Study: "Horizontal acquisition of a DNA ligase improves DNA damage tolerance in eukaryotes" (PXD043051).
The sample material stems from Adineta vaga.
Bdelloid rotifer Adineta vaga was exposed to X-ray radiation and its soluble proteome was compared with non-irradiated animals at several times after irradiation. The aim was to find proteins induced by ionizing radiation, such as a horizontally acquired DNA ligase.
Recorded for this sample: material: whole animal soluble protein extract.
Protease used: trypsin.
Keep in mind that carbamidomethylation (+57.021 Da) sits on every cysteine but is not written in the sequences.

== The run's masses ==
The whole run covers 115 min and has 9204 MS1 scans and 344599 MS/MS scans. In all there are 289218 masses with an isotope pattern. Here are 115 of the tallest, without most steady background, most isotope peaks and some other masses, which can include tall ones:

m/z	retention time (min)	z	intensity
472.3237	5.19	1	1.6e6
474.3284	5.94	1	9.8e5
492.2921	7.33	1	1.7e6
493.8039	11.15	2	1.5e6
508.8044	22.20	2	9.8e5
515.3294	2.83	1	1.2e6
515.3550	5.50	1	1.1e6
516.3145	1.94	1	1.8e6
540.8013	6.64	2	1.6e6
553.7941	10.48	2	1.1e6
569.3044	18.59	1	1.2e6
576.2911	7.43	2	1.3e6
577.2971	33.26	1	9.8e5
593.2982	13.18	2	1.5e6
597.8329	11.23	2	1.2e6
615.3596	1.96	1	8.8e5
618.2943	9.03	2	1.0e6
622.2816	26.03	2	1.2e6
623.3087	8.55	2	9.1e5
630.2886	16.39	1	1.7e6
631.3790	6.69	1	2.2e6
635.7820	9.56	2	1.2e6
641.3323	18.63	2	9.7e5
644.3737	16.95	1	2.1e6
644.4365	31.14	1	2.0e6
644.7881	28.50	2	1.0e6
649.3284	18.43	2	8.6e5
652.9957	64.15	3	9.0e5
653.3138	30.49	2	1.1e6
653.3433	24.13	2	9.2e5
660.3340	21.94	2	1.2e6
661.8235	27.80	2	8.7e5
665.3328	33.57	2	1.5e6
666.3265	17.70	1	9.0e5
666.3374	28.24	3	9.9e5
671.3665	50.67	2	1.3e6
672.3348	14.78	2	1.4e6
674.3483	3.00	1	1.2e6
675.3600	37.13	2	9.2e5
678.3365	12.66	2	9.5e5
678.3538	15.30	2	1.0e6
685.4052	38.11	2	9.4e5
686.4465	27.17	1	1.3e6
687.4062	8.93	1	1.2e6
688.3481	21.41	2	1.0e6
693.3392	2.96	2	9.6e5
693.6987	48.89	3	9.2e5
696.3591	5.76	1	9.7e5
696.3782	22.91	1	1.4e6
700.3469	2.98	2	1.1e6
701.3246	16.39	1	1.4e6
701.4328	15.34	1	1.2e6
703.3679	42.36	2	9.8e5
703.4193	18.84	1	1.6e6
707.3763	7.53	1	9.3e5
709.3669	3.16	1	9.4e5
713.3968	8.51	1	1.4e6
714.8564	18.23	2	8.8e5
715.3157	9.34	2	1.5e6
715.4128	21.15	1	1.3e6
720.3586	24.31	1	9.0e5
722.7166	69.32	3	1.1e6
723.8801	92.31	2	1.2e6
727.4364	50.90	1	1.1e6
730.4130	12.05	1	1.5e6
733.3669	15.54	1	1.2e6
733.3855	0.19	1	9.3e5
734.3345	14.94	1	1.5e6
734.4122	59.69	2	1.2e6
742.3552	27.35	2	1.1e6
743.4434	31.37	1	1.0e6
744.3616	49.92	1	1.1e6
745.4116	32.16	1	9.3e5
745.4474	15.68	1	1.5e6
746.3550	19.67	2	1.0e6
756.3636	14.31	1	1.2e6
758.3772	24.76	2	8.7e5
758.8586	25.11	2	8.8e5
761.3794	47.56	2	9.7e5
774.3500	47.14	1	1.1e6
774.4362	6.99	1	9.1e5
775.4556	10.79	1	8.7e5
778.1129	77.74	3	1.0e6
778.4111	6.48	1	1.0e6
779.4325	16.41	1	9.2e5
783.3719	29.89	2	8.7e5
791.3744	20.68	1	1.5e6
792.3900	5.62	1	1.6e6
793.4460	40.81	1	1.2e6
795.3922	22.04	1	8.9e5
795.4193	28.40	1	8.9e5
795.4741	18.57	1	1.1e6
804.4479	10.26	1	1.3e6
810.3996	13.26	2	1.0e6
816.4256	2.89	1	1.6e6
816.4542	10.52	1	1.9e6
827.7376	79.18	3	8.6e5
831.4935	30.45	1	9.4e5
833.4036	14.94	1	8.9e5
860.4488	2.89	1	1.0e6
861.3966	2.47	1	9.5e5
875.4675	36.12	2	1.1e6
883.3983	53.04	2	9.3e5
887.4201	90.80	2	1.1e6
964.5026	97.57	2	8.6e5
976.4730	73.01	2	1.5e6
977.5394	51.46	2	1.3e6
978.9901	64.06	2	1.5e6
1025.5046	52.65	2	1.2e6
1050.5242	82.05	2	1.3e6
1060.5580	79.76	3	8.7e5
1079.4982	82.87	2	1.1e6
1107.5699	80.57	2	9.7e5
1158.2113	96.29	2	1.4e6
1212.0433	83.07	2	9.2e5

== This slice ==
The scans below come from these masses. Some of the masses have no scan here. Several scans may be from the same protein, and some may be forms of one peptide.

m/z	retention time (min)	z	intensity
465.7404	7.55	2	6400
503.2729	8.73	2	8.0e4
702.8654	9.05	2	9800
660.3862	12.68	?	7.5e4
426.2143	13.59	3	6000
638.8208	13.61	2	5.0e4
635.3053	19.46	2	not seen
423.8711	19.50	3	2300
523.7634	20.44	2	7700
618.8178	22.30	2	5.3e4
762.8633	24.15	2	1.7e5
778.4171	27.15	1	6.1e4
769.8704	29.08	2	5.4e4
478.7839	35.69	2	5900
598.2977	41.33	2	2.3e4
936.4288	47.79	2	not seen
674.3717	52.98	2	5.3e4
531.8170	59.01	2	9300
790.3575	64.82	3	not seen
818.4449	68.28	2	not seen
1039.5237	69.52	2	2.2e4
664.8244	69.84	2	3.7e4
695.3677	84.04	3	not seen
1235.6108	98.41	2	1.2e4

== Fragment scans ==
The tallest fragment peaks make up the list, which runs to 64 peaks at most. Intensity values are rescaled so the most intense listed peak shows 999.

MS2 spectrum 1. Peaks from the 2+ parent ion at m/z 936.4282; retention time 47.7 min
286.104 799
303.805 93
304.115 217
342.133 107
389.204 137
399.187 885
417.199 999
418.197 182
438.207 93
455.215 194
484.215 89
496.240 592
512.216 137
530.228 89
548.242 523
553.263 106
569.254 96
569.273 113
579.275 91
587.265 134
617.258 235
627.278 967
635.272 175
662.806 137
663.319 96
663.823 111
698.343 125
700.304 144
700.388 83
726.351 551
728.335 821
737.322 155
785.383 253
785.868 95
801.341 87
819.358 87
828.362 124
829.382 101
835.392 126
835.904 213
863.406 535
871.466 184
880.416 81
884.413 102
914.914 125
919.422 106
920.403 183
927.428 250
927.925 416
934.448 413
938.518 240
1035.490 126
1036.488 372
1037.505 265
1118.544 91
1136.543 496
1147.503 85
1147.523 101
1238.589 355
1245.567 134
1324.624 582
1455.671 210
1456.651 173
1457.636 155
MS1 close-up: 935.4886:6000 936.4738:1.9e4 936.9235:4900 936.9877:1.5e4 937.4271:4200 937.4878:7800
Peptide matches: {"DSTIMSTTTAHVMYDAK": "high"}
Marked peaks: 286.10 (b3-H2O) | 304.12 (b3) | 389.20 (a4) | 399.19 (b4-H2O) | 417.20 (b4) | 496.24 (y4) | 530.23 (b5-H2O) | 548.24 (b5) | 617.26 (b6-H2O) | 627.28 (y5) | 635.27 (b6) | 662.81 (y12++) | 726.35 (y6) | 728.34 (y13++) | 819.36 (b8-H2O) | 835.39 (y15++) | 863.41 (y7) | 920.40 (b9-H2O) | 927.43 (prec-H2O++) | 927.93 (prec-NH3++) | 934.45 (y8) | 1035.49 (y9) | 1118.54 (y10-H2O) | 1136.54 (y10) | 1245.57 (b12) | 1324.62 (y12) | 1455.67 (y13)

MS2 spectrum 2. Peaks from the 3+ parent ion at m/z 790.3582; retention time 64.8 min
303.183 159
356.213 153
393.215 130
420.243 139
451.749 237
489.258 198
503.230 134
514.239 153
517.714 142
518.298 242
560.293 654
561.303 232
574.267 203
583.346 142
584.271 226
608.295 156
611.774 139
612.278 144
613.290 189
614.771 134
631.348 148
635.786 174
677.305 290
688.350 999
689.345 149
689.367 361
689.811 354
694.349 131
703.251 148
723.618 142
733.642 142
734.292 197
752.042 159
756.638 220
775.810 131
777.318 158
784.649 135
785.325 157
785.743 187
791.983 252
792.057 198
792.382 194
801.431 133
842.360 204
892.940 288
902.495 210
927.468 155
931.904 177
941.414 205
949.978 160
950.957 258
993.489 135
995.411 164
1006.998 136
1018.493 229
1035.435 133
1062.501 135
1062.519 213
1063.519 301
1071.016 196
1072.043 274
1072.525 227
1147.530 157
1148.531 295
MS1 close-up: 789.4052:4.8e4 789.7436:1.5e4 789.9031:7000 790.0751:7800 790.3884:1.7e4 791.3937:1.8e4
Peptide matches: {"TQFHYLPMECCTIQAWQR": "high"}
Marked peaks: 303.18 (y2) | 451.75 (y7++) | 489.26 (y3) | 503.23 (internal CTIQ) | 514.24 (b4) | 560.29 (y4) | 574.27 (b9++) | 611.77 (y9++) | 612.28 (y9++ isotope) | 677.31 (b5) | 688.35 (y5) | 734.29 (b11++) | 775.81 (b12-H2O++) | 801.43 (y6) | 902.50 (y7) | 931.90 (b15-H2O++) | 1018.49 (b8) | 1062.52 (y8) | 1147.53 (b9)

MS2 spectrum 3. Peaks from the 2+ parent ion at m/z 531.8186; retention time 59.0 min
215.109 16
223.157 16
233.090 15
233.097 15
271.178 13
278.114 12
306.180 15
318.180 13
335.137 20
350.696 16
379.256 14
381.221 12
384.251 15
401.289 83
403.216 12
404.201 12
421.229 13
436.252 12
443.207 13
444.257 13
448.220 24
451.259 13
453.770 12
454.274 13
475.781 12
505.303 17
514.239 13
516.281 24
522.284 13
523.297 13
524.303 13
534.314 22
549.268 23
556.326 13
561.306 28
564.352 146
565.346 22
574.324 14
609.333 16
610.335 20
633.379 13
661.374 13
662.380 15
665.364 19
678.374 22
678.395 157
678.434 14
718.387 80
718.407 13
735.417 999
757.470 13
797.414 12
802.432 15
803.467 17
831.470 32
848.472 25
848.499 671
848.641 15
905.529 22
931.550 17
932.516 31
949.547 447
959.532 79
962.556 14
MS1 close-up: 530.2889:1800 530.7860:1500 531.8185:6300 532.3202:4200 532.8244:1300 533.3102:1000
Peptide matches: {"ITIGNYLLR": "high"}
Marked peaks: 271.18 (y2-NH3) | 278.11 (internal NY) | 335.14 (internal GNY) | 401.29 (y3) | 448.22 (internal IGNY) | 564.35 (y4) | 661.37 (y5-NH3) | 678.40 (y5) | 718.39 (y6-NH3) | 735.42 (y6) | 831.47 (y7-NH3) | 848.50 (y7) | 932.52 (y8-NH3) | 949.55 (y8)

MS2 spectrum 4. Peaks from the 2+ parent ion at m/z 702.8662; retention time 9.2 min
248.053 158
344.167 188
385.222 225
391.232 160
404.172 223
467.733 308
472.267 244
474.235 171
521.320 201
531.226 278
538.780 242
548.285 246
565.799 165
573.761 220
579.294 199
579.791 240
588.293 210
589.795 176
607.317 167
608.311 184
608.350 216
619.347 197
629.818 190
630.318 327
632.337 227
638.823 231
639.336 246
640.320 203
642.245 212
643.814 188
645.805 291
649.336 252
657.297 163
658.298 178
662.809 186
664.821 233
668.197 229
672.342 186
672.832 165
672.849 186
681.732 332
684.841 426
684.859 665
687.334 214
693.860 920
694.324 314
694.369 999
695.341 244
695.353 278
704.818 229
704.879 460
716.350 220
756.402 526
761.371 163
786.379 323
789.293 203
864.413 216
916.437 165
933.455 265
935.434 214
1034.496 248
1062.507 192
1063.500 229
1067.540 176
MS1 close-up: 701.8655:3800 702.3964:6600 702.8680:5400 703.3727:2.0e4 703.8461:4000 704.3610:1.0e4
Peptide matches: {"KTIEFHTYHTK": "high"}
Marked peaks: 385.22 (y3) | 548.29 (y4) | 579.29 (b9++) | 579.79 (y9-NH3++) | 588.29 (y9++) | 619.35 (b5) | 629.82 (b10++) | 630.32 (y10-NH3++) | 638.82 (y10++) | 649.34 (y5) | 693.86 (prec-H2O++) | 694.37 (prec-H2O++ isotope) | 756.40 (b6) | 916.44 (y7-NH3) | 933.46 (y7) | 1062.51 (y8)

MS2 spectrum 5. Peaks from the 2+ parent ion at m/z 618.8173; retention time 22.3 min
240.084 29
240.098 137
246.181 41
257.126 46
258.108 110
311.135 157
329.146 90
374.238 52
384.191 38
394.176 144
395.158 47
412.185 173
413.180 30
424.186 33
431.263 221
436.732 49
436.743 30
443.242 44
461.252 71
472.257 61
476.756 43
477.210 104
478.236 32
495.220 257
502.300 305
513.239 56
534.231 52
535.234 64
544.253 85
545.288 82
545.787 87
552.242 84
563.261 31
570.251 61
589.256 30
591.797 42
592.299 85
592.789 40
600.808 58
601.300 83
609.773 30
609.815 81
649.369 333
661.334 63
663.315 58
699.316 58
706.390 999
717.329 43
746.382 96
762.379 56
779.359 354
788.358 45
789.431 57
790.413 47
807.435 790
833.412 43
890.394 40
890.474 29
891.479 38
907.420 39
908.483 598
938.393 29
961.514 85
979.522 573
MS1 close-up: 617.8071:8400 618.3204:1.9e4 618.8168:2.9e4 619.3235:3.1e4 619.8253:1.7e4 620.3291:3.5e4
Peptide matches: {"EQATTGFAGQVK": "high"}
Marked peaks: 240.10 (b2-H2O) | 246.18 (y2) | 257.13 (internal AGQ) | 258.11 (b2) | 311.14 (b3-H2O) | 329.15 (b3) | 374.24 (y3) | 412.19 (b4-H2O) | 431.26 (y4) | 502.30 (y5) | 545.29 (y11-H2O++) | 545.79 (y11-NH3++) | 570.25 (b6-H2O) | 609.82 (prec-H2O++) | 649.37 (y6) | 706.39 (y7) | 717.33 (b7-H2O) | 788.36 (b8-H2O) | 789.43 (y8-H2O) | 790.41 (y8-NH3) | 807.44 (y8) | 890.47 (y9-H2O) | 908.48 (y9) | 961.51 (y10-H2O) | 979.52 (y10)

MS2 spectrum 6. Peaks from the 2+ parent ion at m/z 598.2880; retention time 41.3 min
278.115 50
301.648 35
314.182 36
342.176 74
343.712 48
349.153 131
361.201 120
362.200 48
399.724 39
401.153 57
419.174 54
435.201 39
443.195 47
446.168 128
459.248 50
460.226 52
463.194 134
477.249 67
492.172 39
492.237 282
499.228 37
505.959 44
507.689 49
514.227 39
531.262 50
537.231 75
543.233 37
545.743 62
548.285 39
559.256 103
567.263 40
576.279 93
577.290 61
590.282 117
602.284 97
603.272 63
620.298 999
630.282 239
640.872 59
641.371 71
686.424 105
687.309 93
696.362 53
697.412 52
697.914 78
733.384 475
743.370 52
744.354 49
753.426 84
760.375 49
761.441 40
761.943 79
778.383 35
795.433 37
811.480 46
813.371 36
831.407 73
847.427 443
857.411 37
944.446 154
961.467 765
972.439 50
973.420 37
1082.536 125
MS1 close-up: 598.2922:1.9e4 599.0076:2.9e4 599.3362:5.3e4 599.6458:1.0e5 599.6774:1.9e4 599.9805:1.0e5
Peptide matches: {"AYNNIQMWR": "high"}
Marked peaks: 278.12 (internal YN) | 342.18 (internal NNI) | 349.15 (b3) | 361.20 (y2) | 435.20 (a4) | 446.17 (b4-NH3) | 463.19 (b4) | 492.24 (y3) | 548.29 (a5) | 559.26 (b5-NH3) | 576.28 (b5) | 602.28 (y4-H2O) | 603.27 (y4-NH3) | 620.30 (y4) | 687.31 (b6-NH3) | 733.38 (y5) | 847.43 (y6) | 944.45 (y7-NH3) | 961.47 (y7)

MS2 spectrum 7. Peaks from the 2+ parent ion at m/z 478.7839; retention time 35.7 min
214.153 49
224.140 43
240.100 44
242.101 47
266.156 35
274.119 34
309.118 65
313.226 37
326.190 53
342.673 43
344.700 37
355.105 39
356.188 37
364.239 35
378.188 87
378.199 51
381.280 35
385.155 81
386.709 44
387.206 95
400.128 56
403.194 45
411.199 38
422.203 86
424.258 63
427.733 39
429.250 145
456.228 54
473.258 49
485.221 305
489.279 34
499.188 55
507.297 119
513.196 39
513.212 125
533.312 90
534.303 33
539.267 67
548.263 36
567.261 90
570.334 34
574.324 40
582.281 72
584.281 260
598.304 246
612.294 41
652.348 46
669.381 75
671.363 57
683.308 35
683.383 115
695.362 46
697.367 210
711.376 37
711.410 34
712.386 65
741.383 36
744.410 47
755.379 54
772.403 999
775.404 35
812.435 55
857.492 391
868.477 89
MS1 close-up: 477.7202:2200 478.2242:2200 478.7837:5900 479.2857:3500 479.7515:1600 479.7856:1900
Peptide matches: {"VLT[-18.0106]QCLLK": "fairly high"}
Marked peaks: 387.21 (internal CLL) | 424.26 (b4) | 429.25 (y7++) | 485.22 (internal LT[-18.0106]QC) | 533.31 (y4) | 567.26 (b5-NH3) | 584.28 (b5) | 669.38 (a6) | 697.37 (b6) | 744.41 (y6) | 857.49 (y7)

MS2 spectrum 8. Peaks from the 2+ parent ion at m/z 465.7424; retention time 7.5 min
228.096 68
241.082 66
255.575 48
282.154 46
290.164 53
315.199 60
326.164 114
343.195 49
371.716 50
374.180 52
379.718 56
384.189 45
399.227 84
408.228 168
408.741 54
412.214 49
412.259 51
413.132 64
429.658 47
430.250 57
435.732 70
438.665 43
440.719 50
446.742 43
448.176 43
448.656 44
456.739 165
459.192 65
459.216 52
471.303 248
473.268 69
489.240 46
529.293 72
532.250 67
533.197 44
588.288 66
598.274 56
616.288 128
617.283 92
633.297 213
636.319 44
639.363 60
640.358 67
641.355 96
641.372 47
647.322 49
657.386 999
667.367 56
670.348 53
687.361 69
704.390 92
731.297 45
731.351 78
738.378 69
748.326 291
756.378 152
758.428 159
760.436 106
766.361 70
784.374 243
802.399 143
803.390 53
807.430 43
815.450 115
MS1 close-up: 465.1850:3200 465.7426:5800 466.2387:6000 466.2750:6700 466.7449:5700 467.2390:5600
Peptide matches: {"DGTWRPAK": "fairly high"}
Marked peaks: 315.20 (y3) | 379.72 (y6++) | 399.23 (y7-H2O++) | 408.23 (y7++) | 456.74 (prec-H2O++) | 471.30 (y4) | 588.29 (a5) | 598.27 (b5-H2O) | 616.29 (b5) | 640.36 (y5-NH3) | 657.39 (y5) | 756.38 (a7) | 758.43 (y6) | 766.36 (b7-H2O) | 784.37 (b7) | 815.45 (y7)

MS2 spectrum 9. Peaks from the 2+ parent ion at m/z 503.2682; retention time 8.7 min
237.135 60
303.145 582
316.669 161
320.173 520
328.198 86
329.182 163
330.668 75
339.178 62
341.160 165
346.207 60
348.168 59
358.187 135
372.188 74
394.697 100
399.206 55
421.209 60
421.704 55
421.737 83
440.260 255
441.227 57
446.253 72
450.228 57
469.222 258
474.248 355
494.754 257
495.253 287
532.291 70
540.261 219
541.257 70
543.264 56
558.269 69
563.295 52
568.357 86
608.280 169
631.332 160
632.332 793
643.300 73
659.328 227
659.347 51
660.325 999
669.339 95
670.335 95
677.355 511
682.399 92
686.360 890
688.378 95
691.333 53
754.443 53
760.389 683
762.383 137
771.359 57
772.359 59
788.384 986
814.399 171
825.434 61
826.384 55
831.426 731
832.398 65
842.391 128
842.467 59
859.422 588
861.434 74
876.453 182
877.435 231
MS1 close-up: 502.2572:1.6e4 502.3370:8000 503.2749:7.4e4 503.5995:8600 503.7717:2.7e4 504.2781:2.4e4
Peptide matches: {"YRPGWQAK": "high"}
Marked peaks: 303.15 (b2-NH3) | 320.17 (b2) | 328.20 (y3-H2O) | 329.18 (y3-NH3) | 330.67 (b5++) | 341.16 (internal PGW) | 346.21 (y3) | 394.70 (b6++) | 421.21 (b7-H2O++) | 421.70 (b7-NH3++) | 421.74 (y7++) | 446.25 (a4) | 469.22 (internal PGWQ) | 474.25 (b4) | 494.75 (prec-NH3++) | 495.25 (prec-NH3++ isotope) | 532.29 (y4) | 540.26 (internal PGWQA) | 632.33 (a5) | 643.30 (b5-NH3) | 660.33 (b5) | 669.34 (y6-NH3) | 686.36 (y6) | 760.39 (a6) | 771.36 (b6-NH3) | 788.38 (b6) | 825.43 (y7-NH3) | 831.43 (a7) | 842.39 (b7-NH3) | 842.47 (y7) | 859.42 (b7)

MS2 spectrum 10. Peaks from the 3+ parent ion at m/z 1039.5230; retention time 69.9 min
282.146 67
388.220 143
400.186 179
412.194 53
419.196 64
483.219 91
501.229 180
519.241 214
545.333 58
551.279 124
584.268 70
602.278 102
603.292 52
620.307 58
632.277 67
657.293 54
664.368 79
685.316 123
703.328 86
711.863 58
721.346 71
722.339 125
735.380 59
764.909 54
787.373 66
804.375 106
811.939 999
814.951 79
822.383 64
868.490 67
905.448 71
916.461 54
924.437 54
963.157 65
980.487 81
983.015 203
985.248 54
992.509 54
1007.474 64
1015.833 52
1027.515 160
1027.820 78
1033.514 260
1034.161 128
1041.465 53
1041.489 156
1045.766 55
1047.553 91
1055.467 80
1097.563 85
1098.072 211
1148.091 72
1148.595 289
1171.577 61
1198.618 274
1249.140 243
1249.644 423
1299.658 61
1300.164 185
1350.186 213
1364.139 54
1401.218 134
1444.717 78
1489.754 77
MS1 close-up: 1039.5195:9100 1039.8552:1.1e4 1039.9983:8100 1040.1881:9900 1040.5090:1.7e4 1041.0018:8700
Peptide matches: no confident match

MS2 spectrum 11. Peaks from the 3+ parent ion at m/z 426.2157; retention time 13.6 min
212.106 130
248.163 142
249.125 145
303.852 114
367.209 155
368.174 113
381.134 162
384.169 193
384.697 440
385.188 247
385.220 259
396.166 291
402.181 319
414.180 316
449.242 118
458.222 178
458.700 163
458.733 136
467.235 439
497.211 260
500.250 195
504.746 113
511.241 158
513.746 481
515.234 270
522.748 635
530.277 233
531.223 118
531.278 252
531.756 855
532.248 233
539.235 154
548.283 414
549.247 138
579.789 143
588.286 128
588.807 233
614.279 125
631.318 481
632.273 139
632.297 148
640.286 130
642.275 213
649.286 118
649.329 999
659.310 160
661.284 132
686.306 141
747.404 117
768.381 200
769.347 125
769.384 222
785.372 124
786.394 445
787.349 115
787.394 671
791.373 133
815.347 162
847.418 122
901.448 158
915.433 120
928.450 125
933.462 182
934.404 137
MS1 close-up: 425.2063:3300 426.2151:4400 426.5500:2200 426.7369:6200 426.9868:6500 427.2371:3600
Against scan 4, this peptide measures about 128.09 Da lighter. Recurring here: that scan's y3, y4, y5, y7 and y9++. Shifted by that mass, divided by the ion's charge: that scan's b9++ to 515.23 (b8++ here).
Peptide matches: {"TIEFHTYHTK": "high"}
Marked peaks: 248.16 (y2) | 367.21 (y3-H2O) | 384.17 (internal HTY-H2O) | 384.70 (y6-H2O++) | 385.19 (y6-NH3++) | 385.22 (y3) | 396.17 (internal EFH-H2O) | 402.18 (internal HTY) | 414.18 (internal EFH) | 458.22 (y7-H2O++) | 467.24 (y7++) | 515.23 (b8++) | 522.75 (y8-H2O++) | 530.28 (y4-H2O) | 531.76 (y8++) | 539.24 (internal HTYH) | 548.28 (y4) | 549.25 (internal FHTY) | 579.79 (y9-NH3++) | 588.29 (y9++) | 631.32 (y5-H2O) | 632.30 (y5-NH3) | 649.33 (y5) | 768.38 (y6-H2O) | 786.39 (y6) | 915.43 (y7-H2O) | 933.46 (y7)

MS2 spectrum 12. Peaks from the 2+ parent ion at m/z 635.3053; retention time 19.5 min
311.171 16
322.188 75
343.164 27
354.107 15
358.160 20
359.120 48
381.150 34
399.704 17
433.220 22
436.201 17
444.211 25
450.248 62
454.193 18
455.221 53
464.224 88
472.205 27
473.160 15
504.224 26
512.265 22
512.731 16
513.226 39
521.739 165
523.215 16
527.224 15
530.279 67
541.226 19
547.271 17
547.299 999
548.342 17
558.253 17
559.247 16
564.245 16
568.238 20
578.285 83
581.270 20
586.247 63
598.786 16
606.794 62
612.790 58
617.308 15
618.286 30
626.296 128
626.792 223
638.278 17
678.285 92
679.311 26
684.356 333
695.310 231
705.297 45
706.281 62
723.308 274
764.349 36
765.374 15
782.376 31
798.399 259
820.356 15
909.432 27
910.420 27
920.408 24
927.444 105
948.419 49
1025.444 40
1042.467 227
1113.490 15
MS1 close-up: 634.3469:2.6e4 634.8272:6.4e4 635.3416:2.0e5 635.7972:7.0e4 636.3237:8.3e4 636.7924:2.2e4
Peptide matches: {"GGIDENHPQFR": "high"}
Marked peaks: 322.19 (y2) | 343.16 (b4) | 358.16 (internal IDE) | 359.12 (internal DEN) | 381.15 (internal ENH) | 399.70 (y6++) | 433.22 (y3-NH3) | 444.21 (a5) | 450.25 (y3) | 454.19 (b5-H2O) | 455.22 (y7-H2O++) | 464.22 (y7++) | 472.21 (b5) | 512.73 (y8-H2O++) | 513.23 (y8-NH3++) | 521.74 (y8++) | 530.28 (y4-NH3) | 547.30 (y4) | 558.25 (a6) | 568.24 (b6-H2O) | 578.29 (y9++) | 586.25 (b6) | 606.79 (y10++) | 626.30 (prec-H2O++) | 626.79 (prec-NH3++) | 684.36 (y5) | 695.31 (a7) | 705.30 (b7-H2O) | 706.28 (b7-NH3) | 723.31 (b7) | 798.40 (y6) | 820.36 (b8) | 909.43 (y7-H2O) | 910.42 (y7-NH3) | 927.44 (y7) | 948.42 (b9) | 1025.44 (y8-NH3) | 1042.47 (y8)

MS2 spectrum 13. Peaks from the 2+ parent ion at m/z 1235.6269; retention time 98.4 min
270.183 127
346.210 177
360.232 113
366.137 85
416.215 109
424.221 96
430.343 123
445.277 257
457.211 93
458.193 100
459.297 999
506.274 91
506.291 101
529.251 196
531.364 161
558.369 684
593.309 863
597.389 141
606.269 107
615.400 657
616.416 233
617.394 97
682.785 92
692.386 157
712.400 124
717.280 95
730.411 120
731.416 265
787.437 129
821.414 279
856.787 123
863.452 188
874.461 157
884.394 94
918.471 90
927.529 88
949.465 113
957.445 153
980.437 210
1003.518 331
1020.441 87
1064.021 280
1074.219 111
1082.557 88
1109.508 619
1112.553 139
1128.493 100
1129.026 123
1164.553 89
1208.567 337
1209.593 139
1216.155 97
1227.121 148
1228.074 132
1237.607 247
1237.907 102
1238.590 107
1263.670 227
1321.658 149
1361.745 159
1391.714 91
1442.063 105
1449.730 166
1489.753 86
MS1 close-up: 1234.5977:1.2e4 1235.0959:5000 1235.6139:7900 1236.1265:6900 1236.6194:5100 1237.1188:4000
Peptide matches: {"VFVLVGDGSFQLVCQEVSSMLR": "high"}
Marked peaks: 270.18 (internal LVG) | 346.21 (b3) | 459.30 (b4) | 506.27 (y4) | 558.37 (b5) | 593.31 (y5) | 692.39 (y6) | 712.40 (b7-H2O) | 730.41 (b7) | 787.44 (b8) | 821.41 (y7) | 874.46 (b9) | 949.47 (y8) | 1003.52 (b10-H2O) | 1109.51 (y9) | 1112.55 (y20++) | 1208.57 (y10) | 1227.12 (prec-NH3++) | 1321.66 (y11) | 1361.75 (b13) | 1449.73 (y12)

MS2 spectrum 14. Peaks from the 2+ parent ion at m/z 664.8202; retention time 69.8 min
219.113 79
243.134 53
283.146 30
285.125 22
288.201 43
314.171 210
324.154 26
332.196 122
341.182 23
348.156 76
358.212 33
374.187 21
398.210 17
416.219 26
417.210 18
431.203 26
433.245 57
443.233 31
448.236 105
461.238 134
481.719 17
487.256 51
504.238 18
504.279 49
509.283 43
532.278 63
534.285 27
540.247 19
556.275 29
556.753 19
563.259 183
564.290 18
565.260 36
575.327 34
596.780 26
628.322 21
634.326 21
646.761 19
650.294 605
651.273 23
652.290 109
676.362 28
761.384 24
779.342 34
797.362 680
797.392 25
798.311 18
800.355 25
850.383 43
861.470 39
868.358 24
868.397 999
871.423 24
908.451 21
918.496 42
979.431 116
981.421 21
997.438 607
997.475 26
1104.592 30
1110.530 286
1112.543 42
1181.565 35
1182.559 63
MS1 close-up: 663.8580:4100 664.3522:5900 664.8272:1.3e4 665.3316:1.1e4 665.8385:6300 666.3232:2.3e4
Peptide matches: {"FALEAFSDCLR": "high"}
Marked peaks: 219.11 (b2) | 243.13 (internal LE) | 288.20 (y2) | 314.17 (internal ALE) | 332.20 (b3) | 348.16 (internal EAF) | 431.20 (y3-NH3) | 433.25 (a4) | 443.23 (b4-H2O) | 448.24 (y3) | 461.24 (b4) | 504.28 (a5) | 532.28 (b5) | 563.26 (y4) | 650.29 (y5) | 779.34 (y6-H2O) | 797.36 (y6) | 850.38 (y7-H2O) | 868.40 (y7) | 979.43 (y8-H2O) | 997.44 (y8) | 1110.53 (y9) | 1181.57 (y10)

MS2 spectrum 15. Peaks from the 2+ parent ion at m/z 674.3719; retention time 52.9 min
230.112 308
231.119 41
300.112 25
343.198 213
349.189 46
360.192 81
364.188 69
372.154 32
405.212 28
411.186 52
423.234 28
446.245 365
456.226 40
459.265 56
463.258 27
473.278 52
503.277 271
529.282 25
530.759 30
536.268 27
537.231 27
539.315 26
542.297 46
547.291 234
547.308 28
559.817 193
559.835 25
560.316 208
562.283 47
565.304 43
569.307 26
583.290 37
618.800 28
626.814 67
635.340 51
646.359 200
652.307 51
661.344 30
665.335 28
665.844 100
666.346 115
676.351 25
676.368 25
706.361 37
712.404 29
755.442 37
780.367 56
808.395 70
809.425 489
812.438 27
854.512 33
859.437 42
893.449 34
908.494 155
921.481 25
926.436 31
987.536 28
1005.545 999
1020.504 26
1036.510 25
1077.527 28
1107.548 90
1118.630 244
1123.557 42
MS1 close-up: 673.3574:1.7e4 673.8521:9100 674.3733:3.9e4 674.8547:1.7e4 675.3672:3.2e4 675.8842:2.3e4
Peptide matches: {"TQLPVYVTPMAK": "high"}
Marked peaks: 230.11 (b2) | 343.20 (b3) | 349.19 (y3) | 360.19 (internal PVY) | 364.19 (internal YVT) | 405.21 (y7++) | 446.25 (y4) | 463.26 (internal VYVT) | 473.28 (internal LPVY) | 503.28 (y9++) | 529.28 (y5-H2O) | 539.32 (b5) | 547.29 (y5) | 559.82 (y10++) | 560.32 (y10++ isotope) | 646.36 (y6) | 809.43 (y7) | 908.49 (y8) | 987.54 (y9-H2O) | 1005.55 (y9) | 1118.63 (y10)

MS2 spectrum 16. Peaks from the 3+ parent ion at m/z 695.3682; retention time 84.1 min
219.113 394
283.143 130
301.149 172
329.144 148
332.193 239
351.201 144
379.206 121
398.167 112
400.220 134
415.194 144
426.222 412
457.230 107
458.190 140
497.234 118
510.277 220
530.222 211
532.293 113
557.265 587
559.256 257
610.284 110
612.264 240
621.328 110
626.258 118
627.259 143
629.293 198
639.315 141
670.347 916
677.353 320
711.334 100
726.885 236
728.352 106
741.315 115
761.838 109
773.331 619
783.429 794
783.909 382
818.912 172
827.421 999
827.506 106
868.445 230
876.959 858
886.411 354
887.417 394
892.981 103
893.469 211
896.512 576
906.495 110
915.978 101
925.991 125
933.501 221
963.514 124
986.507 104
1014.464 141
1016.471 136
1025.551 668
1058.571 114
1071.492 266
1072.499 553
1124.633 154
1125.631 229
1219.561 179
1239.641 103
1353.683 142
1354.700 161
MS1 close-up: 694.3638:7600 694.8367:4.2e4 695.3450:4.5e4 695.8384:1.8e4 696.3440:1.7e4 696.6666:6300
Peptide matches: unknown
A peptide near this m/z would explain some peaks: GLFGQIFCDFGK, charge 2, m/z 694.83; its peaks: 351.20 (y3) | 626.26 (y5) | 773.33 (y6) | 886.41 (y7) | 1071.49 (y9)

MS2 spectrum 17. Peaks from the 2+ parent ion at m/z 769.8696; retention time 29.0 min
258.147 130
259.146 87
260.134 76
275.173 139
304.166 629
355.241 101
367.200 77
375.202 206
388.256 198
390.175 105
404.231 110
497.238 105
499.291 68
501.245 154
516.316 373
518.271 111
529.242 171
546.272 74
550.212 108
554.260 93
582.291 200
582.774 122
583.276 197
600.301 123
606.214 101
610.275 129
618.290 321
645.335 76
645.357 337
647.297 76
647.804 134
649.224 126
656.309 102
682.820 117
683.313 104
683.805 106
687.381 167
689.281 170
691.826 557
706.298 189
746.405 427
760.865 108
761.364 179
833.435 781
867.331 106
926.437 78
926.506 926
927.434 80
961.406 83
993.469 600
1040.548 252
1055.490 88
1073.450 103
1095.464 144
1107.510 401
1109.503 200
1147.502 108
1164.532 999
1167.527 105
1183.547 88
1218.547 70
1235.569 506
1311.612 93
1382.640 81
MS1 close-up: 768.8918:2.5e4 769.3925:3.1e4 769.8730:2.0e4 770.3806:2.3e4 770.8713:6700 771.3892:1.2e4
Peptide matches: no peptide assigned

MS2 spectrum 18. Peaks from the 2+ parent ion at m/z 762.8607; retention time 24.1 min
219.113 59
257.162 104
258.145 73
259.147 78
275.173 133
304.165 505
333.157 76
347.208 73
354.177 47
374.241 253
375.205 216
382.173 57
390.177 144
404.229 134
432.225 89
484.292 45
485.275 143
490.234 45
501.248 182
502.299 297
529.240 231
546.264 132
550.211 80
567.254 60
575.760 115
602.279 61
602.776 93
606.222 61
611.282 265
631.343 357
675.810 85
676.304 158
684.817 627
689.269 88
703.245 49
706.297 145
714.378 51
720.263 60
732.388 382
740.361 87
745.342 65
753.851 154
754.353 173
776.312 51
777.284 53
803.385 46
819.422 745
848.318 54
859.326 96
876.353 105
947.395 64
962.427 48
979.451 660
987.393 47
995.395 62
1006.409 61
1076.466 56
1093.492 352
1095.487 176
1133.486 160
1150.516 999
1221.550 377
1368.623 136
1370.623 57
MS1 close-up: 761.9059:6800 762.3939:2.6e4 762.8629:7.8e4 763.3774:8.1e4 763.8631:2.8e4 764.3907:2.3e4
Peptide matches: {"GVFAGNCSTEQVQK": "high"}
Marked peaks: 219.11 (internal FA) | 257.16 (y2-H2O) | 258.15 (y2-NH3) | 275.17 (y2) | 304.17 (b3) | 347.21 (a4) | 374.24 (y3) | 375.21 (b4) | 390.18 (internal FAGN) | 404.23 (a5) | 432.23 (b5) | 484.29 (y4-H2O) | 485.28 (y4-NH3) | 490.23 (y8++) | 502.30 (y4) | 529.24 (b6-NH3) | 546.26 (b6) | 567.25 (y10-NH3++) | 575.76 (y10++) | 602.28 (y11-H2O++) | 602.78 (y11-NH3++) | 611.28 (y11++) | 631.34 (y5) | 675.81 (y12-H2O++) | 676.30 (y12-NH3++) | 684.82 (y12++) | 689.27 (b7-NH3) | 706.30 (b7) | 714.38 (y6-H2O) | 732.39 (y6) | 753.85 (prec-H2O++) | 754.35 (prec-NH3++) | 776.31 (b8-NH3) | 819.42 (y7) | 962.43 (y8-NH3) | 979.45 (y8) | 1076.47 (y9-NH3) | 1093.49 (y9) | 1150.52 (y10) | 1221.55 (y11) | 1368.62 (y12)

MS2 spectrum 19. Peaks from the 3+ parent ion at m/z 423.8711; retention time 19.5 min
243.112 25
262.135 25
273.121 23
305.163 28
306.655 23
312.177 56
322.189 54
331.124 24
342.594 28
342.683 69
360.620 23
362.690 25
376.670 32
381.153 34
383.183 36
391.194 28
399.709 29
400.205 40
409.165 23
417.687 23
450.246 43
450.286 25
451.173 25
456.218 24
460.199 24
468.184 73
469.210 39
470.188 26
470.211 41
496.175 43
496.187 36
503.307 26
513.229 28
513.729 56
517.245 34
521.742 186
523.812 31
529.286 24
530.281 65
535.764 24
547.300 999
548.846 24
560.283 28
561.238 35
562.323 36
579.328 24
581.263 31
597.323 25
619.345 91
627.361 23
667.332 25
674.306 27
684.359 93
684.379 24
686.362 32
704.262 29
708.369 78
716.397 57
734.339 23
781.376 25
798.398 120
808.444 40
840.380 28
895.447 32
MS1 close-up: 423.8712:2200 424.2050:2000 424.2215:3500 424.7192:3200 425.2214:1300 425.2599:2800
Same neutral mass as scan 12, at another charge and at about the same time. Shared peaks include scan 12's y2, y3, y4, y5, y6, y6++ and y8++.
Peptide matches: {"GGIDENHPQFR": "high"}
Marked peaks: 305.16 (y2-NH3) | 322.19 (y2) | 342.68 (y5++) | 381.15 (internal ENH) | 391.19 (y6-NH3++) | 399.71 (y6++) | 450.25 (y3) | 513.23 (y8-NH3++) | 521.74 (y8++) | 529.29 (y4-H2O) | 530.28 (y4-NH3) | 547.30 (y4) | 667.33 (y5-NH3) | 684.36 (y5) | 781.38 (y6-NH3) | 798.40 (y6)

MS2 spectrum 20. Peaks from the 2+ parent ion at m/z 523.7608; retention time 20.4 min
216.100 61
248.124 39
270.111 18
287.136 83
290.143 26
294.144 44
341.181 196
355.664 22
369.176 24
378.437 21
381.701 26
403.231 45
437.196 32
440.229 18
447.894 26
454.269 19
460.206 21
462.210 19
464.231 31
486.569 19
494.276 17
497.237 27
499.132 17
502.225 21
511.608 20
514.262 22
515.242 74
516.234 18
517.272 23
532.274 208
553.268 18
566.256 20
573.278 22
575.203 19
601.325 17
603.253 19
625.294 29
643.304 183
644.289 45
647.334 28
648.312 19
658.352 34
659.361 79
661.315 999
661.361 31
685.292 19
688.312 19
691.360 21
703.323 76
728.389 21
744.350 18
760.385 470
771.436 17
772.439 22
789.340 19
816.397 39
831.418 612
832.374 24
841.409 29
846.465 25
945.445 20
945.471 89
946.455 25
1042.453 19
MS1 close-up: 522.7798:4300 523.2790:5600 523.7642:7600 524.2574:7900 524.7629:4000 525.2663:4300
Peptide matches: {"TNAVEEIDR": "high"}
Marked peaks: 216.10 (b2) | 270.11 (b3-NH3) | 287.14 (b3) | 290.14 (y2) | 369.18 (b4-NH3) | 403.23 (y3) | 464.23 (y8-H2O++) | 497.24 (b5-H2O) | 514.26 (y4-H2O) | 515.24 (b5) | 532.27 (y4) | 643.30 (y5-H2O) | 644.29 (b6) | 661.32 (y5) | 760.39 (y6) | 831.42 (y7) | 945.47 (y8)

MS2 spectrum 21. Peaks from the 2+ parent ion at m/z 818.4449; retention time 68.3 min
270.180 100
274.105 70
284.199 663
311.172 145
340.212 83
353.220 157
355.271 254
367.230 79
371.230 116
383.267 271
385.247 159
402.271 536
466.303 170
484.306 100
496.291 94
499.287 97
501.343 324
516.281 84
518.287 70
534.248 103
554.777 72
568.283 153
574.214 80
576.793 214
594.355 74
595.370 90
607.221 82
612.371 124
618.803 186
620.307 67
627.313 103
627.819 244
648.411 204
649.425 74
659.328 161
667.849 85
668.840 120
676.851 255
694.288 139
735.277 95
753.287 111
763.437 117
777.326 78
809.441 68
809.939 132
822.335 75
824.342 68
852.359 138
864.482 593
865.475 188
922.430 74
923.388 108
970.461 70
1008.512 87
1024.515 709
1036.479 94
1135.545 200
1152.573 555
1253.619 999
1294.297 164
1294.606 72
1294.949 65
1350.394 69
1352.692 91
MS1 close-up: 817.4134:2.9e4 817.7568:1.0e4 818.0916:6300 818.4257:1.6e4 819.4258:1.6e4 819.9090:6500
Peptide matches: {"LGIVTQCTDFVAIAK": "high"}
Marked peaks: 270.18 (internal GIV) | 284.20 (b3) | 355.27 (a4) | 371.23 (internal GIVT) | 383.27 (b4) | 385.25 (y4-NH3) | 402.27 (y4) | 466.30 (b5-H2O) | 501.34 (y5) | 568.28 (y10-NH3++) | 576.79 (y10++) | 594.36 (b6-H2O) | 612.37 (b6) | 618.80 (y11-NH3++) | 627.31 (y11++) | 648.41 (y6) | 667.85 (y12-H2O++) | 676.85 (y12++) | 763.44 (y7) | 809.44 (prec-H2O++) | 809.94 (prec-NH3++) | 864.48 (y8) | 970.46 (b9-H2O) | 1024.52 (y9) | 1135.55 (b10) | 1152.57 (y10) | 1253.62 (y11) | 1352.69 (y12)

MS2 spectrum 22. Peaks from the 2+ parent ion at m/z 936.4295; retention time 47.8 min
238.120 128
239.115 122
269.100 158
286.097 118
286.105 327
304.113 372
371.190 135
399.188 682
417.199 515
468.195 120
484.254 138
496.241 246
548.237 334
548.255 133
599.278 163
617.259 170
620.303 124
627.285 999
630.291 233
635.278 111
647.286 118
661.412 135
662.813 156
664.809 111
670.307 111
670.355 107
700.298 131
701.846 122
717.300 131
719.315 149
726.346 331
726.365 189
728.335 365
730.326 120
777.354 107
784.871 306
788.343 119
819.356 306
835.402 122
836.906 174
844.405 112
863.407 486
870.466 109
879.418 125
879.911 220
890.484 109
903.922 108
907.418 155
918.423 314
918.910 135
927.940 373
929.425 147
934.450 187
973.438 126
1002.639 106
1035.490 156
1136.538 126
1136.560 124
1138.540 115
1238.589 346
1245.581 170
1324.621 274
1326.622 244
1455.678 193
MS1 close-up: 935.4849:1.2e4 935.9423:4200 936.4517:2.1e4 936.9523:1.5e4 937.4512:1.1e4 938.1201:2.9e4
Same precursor as scan 1 and at about the same time. Shared peaks include that scan's y8, y9, y10, y12, y12++, y13, y13++ and y15++.
Peptide matches: {"DSTIMSTTTAHVMYDAK": "high"}
Marked peaks: 286.11 (b3-H2O) | 304.11 (b3) | 399.19 (b4-H2O) | 417.20 (b4) | 496.24 (y4) | 548.24 (b5) | 617.26 (b6-H2O) | 627.29 (y5) | 635.28 (b6) | 662.81 (y12++) | 719.32 (y13-H2O++) | 726.35 (y6) | 728.34 (y13++) | 784.87 (y14++) | 819.36 (b8-H2O) | 835.40 (y15++) | 863.41 (y7) | 934.45 (y8) | 1035.49 (y9) | 1136.54 (y10) | 1245.58 (b12) | 1324.62 (y12) | 1455.68 (y13)

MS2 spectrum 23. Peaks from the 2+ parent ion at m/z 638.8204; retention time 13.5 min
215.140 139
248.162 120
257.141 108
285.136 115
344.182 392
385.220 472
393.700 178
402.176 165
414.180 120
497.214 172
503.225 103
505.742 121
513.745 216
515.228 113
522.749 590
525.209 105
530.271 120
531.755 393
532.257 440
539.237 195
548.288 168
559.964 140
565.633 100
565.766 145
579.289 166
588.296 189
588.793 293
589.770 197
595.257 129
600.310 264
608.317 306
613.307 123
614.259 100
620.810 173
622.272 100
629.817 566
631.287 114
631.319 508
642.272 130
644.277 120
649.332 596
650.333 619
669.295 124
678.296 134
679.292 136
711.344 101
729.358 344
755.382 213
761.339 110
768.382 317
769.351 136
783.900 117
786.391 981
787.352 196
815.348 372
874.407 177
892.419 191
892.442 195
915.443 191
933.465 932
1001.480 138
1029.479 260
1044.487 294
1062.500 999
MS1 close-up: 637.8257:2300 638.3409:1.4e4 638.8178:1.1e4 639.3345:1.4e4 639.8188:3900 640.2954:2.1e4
The same neutral mass as scan 11, in a different charge state and at about the same time. The peaks in common include scan 11's y2, y3, y4, y5, y6, y7, y8++ and y9++.
Peptide matches: {"TIEFHTYHTK": "high"}
Marked peaks: 215.14 (b2) | 248.16 (y2) | 257.14 (internal FH-CO) | 285.14 (internal FH) | 344.18 (b3) | 385.22 (y3) | 393.70 (y6++) | 402.18 (internal HTY) | 414.18 (internal EFH) | 503.23 (internal TYHT) | 515.23 (internal EFHT) | 522.75 (y8-H2O++) | 530.27 (y4-H2O) | 531.76 (y8++) | 532.26 (y8++ isotope) | 539.24 (internal HTYH) | 548.29 (y4) | 565.77 (b9++) | 579.29 (y9-H2O++) | 588.30 (y9++) | 629.82 (prec-H2O++) | 631.32 (y5-H2O) | 649.33 (y5) | 711.34 (b6-H2O) | 729.36 (b6) | 768.38 (y6-H2O) | 786.39 (y6) | 874.41 (b7-H2O) | 892.42 (b7) | 915.44 (y7-H2O) | 933.47 (y7) | 1001.48 (a8) | 1029.48 (b8) | 1044.49 (y8-H2O) | 1062.50 (y8)

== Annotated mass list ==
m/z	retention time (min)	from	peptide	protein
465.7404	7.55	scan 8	DGTWRPAK	Uncharacterized protein (A0A815D4H0)
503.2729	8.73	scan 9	YRPGWQAK	Uncharacterized protein (A0A813TBB3)
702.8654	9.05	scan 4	KTIEFHTYHTK	Pyruvate decarboxylase (A0A815ITY4)
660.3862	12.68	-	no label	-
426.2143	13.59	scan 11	TIEFHTYHTK	Pyruvate decarboxylase (A0A815ITY4)
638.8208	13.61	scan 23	TIEFHTYHTK	Pyruvate decarboxylase (A0A815ITY4)
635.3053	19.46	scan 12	GGIDENHPQFR	Pyruvate decarboxylase (A0A815ITY4)
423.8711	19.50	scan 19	GGIDENHPQFR	Pyruvate decarboxylase (A0A815ITY4)
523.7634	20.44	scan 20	TNAVEEIDR	Pyruvate decarboxylase (A0A815ITY4)
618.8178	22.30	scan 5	EQATTGFAGQVK	a variant or close relative of Pyruvate decarboxylase (A0A815ITY4)
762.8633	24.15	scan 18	GVFAGNCSTEQVQK	a variant or close relative of Pyruvate decarboxylase (A0A815ITY4)
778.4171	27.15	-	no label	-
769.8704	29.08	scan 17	no label	-
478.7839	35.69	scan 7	VLT[-18.0106]QCLLK	a variant or close relative of Pyruvate decarboxylase (A0A815ITY4)
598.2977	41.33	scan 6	AYNNIQMWR	Pyruvate decarboxylase (A0A815ITY4)
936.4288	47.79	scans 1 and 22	DSTIMSTTTAHVMYDAK	a variant or close relative of Pyruvate decarboxylase (A0A815ITY4)
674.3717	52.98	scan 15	TQLPVYVTPMAK	a variant or close relative of Pyruvate decarboxylase (A0A815ITY4)
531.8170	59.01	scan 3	ITIGNYLLR	Pyruvate decarboxylase (A0A815ITY4)
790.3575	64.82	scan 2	TQFHYLPMECCTIQAWQR	Uncharacterized protein (A0A815D4H0)
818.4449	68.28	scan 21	LGIVTQCTDFVAIAK	Uncharacterized protein (A0A815D4H0)
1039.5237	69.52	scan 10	no label	-
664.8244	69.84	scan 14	FALEAFSDCLR	Uncharacterized protein (A0A813TBB3)
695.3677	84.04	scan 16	no label	-
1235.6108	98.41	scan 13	VFVLVGDGSFQLVCQEVSSMLR	a variant or close relative of Pyruvate decarboxylase (A0A815ITY4)

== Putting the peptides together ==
- Scans 1, 3, 4, 5, 6, 7, 11, 12, 13, 15, 18, 19, 20, 22 and 23: 12 peptides of Pyruvate decarboxylase (XAT740_LOCUS32658, A0A815ITY4, Adineta ricciae) or of its close relatives.
- Scans 2, 8 and 21: 3 peptides of Uncharacterized protein (EDS130_LOCUS38410, A0A815D4H0, Adineta ricciae). These scans cover residues 142-149, 429-446 and 640-654 of its 979 residues.
- Scans 9 and 14: 2 peptides of Uncharacterized protein (EDS130_LOCUS5127, A0A813TBB3, Adineta ricciae). These scans cover residues 185-195 and 284-291 of its 327 residues.